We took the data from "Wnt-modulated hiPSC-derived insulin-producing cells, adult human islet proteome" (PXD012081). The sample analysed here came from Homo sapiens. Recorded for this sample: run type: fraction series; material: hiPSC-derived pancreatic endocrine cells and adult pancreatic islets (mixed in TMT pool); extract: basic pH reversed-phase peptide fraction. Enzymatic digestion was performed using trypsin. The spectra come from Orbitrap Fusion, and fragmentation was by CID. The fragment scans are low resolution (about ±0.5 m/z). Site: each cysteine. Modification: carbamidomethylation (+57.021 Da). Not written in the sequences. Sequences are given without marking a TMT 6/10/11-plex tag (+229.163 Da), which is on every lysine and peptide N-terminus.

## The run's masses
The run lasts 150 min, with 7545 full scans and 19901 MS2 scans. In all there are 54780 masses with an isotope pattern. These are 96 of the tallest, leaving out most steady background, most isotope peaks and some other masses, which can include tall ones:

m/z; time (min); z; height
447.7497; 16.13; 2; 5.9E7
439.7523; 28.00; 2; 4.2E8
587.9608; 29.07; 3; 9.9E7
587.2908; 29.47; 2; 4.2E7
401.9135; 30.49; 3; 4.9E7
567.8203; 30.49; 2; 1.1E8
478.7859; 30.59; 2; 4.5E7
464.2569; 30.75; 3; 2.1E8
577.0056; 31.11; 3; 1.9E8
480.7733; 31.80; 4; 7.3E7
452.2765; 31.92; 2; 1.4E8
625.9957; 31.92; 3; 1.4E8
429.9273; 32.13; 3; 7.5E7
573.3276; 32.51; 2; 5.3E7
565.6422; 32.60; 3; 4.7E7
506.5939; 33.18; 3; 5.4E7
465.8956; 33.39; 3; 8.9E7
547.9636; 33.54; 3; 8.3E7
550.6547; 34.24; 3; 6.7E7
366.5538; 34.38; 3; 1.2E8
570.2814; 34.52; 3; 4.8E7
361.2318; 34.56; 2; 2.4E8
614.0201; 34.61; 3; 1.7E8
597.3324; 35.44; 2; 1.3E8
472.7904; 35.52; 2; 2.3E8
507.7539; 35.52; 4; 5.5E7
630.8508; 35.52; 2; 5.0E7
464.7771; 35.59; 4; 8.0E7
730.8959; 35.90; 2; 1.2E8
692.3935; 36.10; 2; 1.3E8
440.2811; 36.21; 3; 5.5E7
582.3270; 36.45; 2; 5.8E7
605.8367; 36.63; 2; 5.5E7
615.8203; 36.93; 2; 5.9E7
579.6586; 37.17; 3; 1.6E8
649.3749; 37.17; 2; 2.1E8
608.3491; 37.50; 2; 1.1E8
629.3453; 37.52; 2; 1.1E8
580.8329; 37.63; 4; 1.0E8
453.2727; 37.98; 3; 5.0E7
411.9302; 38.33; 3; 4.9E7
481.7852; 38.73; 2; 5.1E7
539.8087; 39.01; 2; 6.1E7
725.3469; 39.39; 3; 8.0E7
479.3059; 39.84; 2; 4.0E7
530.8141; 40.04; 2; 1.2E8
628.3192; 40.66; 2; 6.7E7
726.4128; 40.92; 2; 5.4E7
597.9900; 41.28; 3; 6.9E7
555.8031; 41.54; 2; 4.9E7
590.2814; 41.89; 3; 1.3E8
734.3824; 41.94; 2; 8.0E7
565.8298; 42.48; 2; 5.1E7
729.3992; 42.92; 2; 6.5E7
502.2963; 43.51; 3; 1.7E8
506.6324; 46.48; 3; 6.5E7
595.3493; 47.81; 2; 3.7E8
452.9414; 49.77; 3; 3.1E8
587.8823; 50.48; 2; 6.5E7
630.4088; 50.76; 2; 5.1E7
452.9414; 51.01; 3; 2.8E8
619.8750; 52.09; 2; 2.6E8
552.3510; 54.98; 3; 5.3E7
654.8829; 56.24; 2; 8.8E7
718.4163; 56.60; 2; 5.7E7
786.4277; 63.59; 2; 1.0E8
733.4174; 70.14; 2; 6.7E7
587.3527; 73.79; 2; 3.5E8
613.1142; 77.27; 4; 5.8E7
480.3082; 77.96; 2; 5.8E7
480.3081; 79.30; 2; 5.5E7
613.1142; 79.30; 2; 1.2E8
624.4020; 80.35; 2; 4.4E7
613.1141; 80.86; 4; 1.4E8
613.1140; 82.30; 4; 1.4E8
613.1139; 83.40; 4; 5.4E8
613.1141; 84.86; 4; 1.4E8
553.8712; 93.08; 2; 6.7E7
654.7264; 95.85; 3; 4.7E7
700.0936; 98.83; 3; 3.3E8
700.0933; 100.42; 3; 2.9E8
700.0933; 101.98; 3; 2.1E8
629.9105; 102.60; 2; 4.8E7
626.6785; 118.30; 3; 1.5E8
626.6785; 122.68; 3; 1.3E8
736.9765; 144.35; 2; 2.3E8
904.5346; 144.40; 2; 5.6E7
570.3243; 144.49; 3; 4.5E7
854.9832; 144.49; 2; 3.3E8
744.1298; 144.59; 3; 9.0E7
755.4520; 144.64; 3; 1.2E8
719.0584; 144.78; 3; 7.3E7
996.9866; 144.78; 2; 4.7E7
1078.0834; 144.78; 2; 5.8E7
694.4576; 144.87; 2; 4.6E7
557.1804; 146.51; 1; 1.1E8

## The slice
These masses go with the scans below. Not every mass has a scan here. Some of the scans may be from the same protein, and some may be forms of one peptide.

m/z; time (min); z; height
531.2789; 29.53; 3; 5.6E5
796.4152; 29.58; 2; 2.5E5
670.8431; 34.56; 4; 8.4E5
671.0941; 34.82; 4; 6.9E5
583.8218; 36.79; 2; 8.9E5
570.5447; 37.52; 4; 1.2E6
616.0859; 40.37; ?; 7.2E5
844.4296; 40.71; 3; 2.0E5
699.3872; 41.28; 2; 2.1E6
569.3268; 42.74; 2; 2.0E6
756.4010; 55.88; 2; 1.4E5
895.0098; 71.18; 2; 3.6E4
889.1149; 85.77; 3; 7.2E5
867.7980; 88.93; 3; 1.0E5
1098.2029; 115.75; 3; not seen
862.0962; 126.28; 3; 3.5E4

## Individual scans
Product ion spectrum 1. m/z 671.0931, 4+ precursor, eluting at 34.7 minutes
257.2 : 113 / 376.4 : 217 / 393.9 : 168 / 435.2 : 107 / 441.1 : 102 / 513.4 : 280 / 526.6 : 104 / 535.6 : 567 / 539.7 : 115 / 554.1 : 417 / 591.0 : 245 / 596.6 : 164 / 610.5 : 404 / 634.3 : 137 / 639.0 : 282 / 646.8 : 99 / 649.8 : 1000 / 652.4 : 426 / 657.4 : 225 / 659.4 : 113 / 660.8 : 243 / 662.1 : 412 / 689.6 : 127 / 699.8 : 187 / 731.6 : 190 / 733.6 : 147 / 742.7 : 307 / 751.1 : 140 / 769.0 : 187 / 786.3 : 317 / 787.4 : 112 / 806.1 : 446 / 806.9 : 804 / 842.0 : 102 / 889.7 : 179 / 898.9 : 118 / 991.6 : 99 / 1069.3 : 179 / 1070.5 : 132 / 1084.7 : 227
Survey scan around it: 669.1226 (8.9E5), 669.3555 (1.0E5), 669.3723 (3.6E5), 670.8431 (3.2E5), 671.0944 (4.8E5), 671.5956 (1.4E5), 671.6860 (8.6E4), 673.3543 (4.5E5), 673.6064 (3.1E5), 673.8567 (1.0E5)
Peak annotations:
376.4  y1 +K
513.4  y2 +H
257.2  y2(2+)
786.3  y5 +SGE
393.9  y5(2+)
535.6  y8(2+) +PSV
731.6  y11(2+) +TYQ
554.1  b9(2+)
610.5  b10(2+) +I
660.8  b11(2+) +T
742.7  b12(2+) +Y
806.1  b13(2+) +Q
991.6  b17(2+)
1084.7  b19(2+) +GE
733.6  b12-H2O(2+)
889.7  b15-H2O(2+)
787.4  y5 M+1
Candidates, best first:
1. RAGSSGNSCITYQPSVSGEHK as its M+1 isotope: probable, 85%

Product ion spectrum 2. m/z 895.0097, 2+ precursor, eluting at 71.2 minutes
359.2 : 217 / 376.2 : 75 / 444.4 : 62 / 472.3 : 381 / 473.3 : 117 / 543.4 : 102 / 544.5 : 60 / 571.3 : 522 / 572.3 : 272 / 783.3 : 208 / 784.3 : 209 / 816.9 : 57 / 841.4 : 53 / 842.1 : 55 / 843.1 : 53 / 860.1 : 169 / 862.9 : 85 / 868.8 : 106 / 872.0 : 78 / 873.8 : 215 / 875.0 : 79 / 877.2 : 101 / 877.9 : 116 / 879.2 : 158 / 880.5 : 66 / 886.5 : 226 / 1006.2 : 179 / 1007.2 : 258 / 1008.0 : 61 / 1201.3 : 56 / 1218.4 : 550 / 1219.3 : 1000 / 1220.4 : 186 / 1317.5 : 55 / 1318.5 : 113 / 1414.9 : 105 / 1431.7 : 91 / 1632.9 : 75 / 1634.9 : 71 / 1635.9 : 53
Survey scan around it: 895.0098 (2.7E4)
Peak annotations:
376.2  y1 +K
1006.2  y7
1218.4  y9 +PD
1317.5  y10 +V
359.2  b1 +E
472.3  b2 +L
571.3  b3 +V
783.3  b5 +PD
444.4  a2
543.4  a3
473.3  b2 M+1
Candidates, best first:
1. ELVPDSNSTQLK: probable, 90%

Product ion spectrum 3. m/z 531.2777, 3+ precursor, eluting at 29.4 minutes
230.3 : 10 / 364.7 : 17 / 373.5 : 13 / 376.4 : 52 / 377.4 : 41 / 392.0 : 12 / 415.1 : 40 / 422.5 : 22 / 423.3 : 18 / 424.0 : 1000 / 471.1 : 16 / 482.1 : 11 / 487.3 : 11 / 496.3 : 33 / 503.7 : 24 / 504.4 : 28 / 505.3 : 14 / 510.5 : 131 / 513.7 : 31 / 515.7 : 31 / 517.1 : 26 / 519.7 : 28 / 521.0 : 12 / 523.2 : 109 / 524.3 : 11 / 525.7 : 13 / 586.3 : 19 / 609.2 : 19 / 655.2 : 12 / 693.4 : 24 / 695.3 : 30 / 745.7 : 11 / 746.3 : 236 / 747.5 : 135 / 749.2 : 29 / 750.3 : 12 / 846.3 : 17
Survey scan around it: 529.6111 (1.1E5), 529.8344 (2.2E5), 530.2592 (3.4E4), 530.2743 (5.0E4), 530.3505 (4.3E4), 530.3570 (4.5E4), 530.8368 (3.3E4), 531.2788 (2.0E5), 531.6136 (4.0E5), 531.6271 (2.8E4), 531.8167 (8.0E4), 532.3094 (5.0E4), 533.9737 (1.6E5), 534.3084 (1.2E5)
Peak annotations:
523.2  y2 +M[Oxidation]K
749.2  y4 +PE
424.0  y5(2+) +P
503.7  y6(2+) +C
746.3  b5
524.3  y2 M+1
750.3  y4 M+1
Candidates, best first:
1. ATPSCPPEM[Oxidation]K: probable, 95%

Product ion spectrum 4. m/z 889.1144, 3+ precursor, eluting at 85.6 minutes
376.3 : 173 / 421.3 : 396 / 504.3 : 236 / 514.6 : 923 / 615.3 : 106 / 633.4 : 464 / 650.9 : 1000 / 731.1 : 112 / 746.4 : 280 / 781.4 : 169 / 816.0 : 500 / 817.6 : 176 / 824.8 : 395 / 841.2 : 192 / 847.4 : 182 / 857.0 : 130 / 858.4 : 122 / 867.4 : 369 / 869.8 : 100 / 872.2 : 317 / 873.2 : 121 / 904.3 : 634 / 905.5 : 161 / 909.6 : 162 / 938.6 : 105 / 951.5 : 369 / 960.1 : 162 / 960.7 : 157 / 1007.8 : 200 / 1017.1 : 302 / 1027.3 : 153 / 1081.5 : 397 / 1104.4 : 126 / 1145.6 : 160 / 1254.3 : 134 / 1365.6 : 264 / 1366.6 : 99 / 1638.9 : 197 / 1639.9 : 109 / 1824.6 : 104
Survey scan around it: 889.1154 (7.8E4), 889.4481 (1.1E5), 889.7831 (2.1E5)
Peak annotations:
376.3  y1 +K
504.3  y2 +Q
633.4  y3 +E
746.4  y4 +I
847.4  y5 +T
904.3  y6 +G
1104.4  y8 +SI
1365.6  y10 +CT
1638.9  y13 +GTD
1824.6  y15 +AD
841.2  b5
421.3  b5(2+)
1027.3  b7 +AD
514.6  b7(2+)
650.9  b10(2+) +GTD
731.1  b11(2+) +C
781.4  b12(2+) +T
824.8  b13(2+) +S
960.7  b16(2+) +IGT
1017.1  b17(2+) +I
1081.5  b18(2+) +E
1145.6  b19(2+) +Q
615.3  y3-H2O
816.0  b13-H2O(2+)
872.2  b14-H2O(2+)
951.5  b16-H2O(2+)
1007.8  b17-H2O(2+)
905.5  y6 M+1
1366.6  y10 M+1
1639.9  y13 M+1
Candidates, best first:
1. WRPGDADGTDCTSIGTIEQK: confident, 99%

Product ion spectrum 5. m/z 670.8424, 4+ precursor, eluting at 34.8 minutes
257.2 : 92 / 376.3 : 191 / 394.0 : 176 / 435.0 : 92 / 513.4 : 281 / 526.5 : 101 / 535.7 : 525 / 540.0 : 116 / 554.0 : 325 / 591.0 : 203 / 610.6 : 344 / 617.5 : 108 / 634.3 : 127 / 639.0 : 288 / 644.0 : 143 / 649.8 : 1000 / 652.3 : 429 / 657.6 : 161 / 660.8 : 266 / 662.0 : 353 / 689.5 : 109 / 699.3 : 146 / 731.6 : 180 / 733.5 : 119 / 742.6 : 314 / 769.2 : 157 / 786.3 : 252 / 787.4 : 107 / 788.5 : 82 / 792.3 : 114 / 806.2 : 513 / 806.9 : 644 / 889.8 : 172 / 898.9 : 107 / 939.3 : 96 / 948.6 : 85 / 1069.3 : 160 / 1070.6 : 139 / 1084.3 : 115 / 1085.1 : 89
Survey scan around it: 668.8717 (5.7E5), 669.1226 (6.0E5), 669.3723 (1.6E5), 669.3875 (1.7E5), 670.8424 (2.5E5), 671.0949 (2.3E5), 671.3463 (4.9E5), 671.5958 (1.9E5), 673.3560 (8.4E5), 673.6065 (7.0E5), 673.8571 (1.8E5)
Peak annotations:
376.3  y1 +K
513.4  y2 +H
257.2  y2(2+)
699.3  y4 +GE
786.3  y5 +S
535.7  y8(2+) +PSV
731.6  y11(2+) +TYQ
554.0  b9(2+)
610.6  b10(2+) +I
660.8  b11(2+) +T
742.6  b12(2+) +Y
806.2  b13(2+) +Q
898.9  b15(2+) +PS
733.5  b12-H2O(2+)
769.2  b20(3+) or y5-NH3
1084.3  y18(2+) or b19(2+)
787.4  y5 M+1
Candidates, best first:
1. RAGSSGNSCITYQPSVSGEHK: confident, 99%

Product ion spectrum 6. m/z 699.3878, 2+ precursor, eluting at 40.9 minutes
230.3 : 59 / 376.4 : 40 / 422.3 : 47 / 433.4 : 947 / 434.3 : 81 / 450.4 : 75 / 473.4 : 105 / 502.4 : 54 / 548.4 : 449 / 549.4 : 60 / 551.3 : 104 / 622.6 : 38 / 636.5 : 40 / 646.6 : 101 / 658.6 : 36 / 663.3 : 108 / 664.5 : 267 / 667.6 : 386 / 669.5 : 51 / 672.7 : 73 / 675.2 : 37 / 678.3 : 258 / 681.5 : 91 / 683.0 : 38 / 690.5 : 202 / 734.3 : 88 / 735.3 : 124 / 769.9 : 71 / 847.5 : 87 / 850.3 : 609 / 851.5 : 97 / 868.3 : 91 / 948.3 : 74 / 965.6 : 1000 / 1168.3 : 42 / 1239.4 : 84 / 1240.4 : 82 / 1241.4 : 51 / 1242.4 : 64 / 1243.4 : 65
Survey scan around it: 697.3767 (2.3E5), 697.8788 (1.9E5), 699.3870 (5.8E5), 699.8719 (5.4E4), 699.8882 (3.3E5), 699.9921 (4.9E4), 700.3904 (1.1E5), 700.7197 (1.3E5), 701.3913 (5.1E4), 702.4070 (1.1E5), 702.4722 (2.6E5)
Peak annotations:
376.4  y1 +K
433.4  y2 +G
548.4  y3 +N[Deamidated]
663.3  y4 +D
734.3  y5 +A
847.5  y6 +L
450.4  b2 +GY
551.3  b3 +T
664.5  b4 +L
735.3  b5 +A
850.3  b6 +D
965.6  b7 +N[Deamidated]
422.3  a2
636.5  a4
690.5  p-H2O(2+)
434.3  y2 M+1
549.4  y3 M+1
Candidates, best first:
1. GYTLADN[Deamidated]GK: confident, 99%

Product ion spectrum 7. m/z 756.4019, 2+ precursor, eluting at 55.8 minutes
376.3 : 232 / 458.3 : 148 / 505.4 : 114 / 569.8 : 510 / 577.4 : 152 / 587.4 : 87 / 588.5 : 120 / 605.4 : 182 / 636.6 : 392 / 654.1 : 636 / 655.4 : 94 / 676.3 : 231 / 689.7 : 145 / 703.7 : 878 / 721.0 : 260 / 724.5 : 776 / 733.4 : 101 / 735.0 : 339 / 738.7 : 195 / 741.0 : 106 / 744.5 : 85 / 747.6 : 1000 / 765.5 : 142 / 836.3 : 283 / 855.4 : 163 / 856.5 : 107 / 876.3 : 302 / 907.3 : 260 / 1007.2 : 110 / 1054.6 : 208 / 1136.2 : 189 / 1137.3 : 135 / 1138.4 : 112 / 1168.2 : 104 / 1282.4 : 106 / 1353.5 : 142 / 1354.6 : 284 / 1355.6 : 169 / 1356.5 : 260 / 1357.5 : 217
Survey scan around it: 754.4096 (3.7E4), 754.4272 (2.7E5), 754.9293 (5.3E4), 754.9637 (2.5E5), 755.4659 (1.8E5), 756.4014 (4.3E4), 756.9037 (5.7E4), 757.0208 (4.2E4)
Peak annotations:
376.3  y1 +K
505.4  y2 +E
636.6  y3 +M
765.5  y4 +E
836.3  y5 +A
907.3  y6 +A
1054.6  y7 +F
458.3  b2 +NN
605.4  b3 +F
676.3  b4 +A
876.3  b6 +AE
587.4  b3-H2O
588.5  b3-NH3
577.4  a3
747.6  p-H2O(2+)
Candidates, best first:
1. NNFAAEMEK: confident, 99%

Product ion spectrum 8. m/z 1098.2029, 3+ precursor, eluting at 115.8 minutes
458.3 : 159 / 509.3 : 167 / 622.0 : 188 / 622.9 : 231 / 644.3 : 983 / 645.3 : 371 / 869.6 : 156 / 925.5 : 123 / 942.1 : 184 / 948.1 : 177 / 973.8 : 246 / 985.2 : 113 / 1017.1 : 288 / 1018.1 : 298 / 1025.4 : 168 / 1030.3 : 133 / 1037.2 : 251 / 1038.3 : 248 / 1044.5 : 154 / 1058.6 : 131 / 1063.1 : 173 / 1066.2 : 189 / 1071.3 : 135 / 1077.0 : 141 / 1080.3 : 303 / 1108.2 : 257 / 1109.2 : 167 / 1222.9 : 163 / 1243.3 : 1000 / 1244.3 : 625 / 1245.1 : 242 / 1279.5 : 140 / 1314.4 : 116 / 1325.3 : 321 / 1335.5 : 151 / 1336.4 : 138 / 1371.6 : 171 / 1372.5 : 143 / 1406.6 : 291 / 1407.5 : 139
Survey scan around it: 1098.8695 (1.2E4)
Peak annotations:
1017.1  y10
509.3  y10(2+)
1243.3  y12 +PE
622.0  y12(2+)
1314.4  y13 +A
1371.6  y14 +G
1044.5  y21(2+)
1325.3  y27(2+)
644.3  b3 +DIW
1037.2  b7
1108.2  b8 +A
1025.4  b18(2+)
1279.5  b23(2+)
645.3  b3 M+1
1109.2  b8 M+1
1244.3  y12 M+1
1372.5  y14 M+1
Candidates, best first:
1. DIWPPAQAPTSSQELAGAPEPQGSCAQGGR: probable, 90%

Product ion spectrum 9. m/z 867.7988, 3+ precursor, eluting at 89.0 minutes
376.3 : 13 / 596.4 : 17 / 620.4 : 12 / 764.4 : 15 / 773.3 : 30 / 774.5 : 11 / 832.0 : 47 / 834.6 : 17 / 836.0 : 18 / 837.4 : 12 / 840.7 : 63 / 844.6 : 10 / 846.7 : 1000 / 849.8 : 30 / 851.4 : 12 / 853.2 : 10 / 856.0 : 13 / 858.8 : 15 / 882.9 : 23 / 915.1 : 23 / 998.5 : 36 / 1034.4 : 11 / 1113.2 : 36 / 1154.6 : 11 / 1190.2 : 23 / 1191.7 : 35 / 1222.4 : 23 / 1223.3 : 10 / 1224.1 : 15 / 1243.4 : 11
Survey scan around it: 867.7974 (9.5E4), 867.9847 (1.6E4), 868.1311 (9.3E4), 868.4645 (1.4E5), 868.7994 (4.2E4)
Peak annotations:
773.3  y7
998.5  y17(2+)
1113.2  y20(2+) +ASA
Candidates, best first:
1. M[Oxidation]ASAPASYGSTTTKPMGLLSR: probable, 90%

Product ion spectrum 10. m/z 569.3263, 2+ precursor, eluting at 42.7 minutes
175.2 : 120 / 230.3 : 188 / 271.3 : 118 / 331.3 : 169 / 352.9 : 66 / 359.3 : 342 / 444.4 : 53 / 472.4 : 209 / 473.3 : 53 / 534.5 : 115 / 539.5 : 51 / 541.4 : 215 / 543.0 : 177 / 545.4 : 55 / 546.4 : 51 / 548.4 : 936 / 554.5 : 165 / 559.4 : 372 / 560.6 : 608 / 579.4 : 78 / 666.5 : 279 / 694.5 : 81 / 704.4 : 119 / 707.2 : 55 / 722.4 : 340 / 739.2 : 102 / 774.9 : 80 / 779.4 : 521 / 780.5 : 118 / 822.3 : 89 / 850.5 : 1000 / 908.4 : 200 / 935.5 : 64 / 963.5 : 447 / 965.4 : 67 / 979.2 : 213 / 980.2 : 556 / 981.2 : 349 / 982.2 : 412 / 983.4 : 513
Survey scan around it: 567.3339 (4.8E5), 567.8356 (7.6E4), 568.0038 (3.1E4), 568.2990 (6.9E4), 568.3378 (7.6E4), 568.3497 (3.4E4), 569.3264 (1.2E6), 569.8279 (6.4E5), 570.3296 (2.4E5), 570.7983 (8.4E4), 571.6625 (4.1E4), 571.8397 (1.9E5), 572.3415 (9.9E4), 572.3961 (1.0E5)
Peak annotations:
175.2  y1 +R
579.4  y4 +YQI
666.5  y5 +S
779.4  y6 +L
359.3  b1 +E
472.4  b2 +L
559.4  b3 +S
722.4  b4 +Y
850.5  b5 +Q
963.5  b6 +I
271.3  y2-NH3
541.4  b3-H2O
704.4  b4-H2O
331.3  a1
444.4  a2
560.6  p-H2O(2+)
473.3  b2 M+1
780.5  y6 M+1
Candidates, best first:
1. ELSYQIR: confident, 99%

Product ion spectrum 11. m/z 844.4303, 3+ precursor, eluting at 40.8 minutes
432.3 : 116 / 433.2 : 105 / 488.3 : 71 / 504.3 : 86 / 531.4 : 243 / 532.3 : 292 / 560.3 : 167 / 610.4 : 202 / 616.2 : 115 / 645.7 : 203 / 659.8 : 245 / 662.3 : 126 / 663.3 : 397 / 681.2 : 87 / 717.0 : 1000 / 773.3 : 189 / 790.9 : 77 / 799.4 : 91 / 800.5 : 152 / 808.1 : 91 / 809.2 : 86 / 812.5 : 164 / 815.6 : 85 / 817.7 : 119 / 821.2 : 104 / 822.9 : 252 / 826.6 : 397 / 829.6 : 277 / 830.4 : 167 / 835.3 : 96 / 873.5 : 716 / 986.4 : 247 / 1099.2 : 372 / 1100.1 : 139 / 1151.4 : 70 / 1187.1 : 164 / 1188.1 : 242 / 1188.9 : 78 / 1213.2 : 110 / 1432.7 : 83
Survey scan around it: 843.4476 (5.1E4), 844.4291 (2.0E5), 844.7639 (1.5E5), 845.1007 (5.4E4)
Peak annotations:
616.2  y5
873.5  y7 +PC
808.1  y15(2+)
986.4  y16(2+) +K
560.3  b3 +SQD
610.4  b8(2+)
659.8  b9(2+) +V
1432.7  b10 +N
717.0  b10(2+)
821.2  b12-H2O(2+)
532.3  a3
1099.2  y18-H2O(2+) or y9
Candidates, best first:
1. SQDKTSGGVNPEPCPICAR: probable, 90%

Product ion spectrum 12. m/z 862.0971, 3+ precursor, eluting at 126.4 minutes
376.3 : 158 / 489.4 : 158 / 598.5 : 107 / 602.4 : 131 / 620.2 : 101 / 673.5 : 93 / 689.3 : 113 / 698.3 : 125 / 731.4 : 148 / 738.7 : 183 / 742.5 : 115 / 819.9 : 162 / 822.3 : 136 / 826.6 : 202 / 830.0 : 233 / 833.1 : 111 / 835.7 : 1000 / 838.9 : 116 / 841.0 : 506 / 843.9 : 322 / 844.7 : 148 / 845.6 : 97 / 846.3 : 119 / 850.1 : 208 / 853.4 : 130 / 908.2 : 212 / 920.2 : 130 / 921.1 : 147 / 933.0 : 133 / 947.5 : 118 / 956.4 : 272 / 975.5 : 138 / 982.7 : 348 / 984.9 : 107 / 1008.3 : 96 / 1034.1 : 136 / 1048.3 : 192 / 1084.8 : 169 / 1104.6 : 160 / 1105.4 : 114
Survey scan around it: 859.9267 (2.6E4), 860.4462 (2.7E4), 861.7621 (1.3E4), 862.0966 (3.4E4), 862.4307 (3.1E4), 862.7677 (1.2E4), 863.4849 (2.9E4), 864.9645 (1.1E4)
Peak annotations:
376.3  y1 +K
489.4  y2 +L
602.4  y3 +I
673.5  y4 +A
731.4  y12(2+)
838.9  y14(2+) +VD
822.3  b5
1008.3  b7 +SV
921.1  b15(2+)
956.4  b16(2+) +A
1048.3  b18(2+) +AI
947.5  b16-H2O(2+)
982.7  b17-H2O(2+)
Candidates, best first:
1. CMATESVDGELSGCNAAILK: probable, 90%

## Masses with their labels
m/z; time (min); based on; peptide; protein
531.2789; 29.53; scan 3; ATPSCPPEM[Oxidation]K; TMEM214
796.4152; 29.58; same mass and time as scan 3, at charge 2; ATPSCPPEM[Oxidation]K; TMEM214
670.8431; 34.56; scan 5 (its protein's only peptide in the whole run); RAGSSGNSCITYQPSVSGEHK; PIP5K1A (rests on one peptide)
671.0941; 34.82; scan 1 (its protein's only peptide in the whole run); RAGSSGNSCITYQPSVSGEHK as its M+1 isotope; PIP5K1A (rests on one peptide)
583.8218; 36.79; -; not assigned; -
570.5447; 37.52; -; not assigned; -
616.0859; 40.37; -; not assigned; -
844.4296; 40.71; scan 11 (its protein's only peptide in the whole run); SQDKTSGGVNPEPCPICAR; SHPRH (rests on one peptide)
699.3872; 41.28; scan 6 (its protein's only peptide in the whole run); GYTLADN[Deamidated]GK; F10 (rests on one peptide)
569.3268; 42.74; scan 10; ELSYQIR; DICER1
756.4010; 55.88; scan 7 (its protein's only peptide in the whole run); NNFAAEMEK; TAOK1 (rests on one peptide)
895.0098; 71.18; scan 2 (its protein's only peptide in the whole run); ELVPDSNSTQLK; ZNF521 (rests on one peptide)
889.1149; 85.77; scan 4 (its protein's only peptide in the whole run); WRPGDADGTDCTSIGTIEQK; DIDO1 (rests on one peptide)
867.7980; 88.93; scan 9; M[Oxidation]ASAPASYGSTTTKPMGLLSR; SCFD1
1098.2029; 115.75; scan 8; DIWPPAQAPTSSQELAGAPEPQGSCAQGGR; CTDP1
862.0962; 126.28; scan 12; CMATESVDGELSGCNAAILK; EHMT2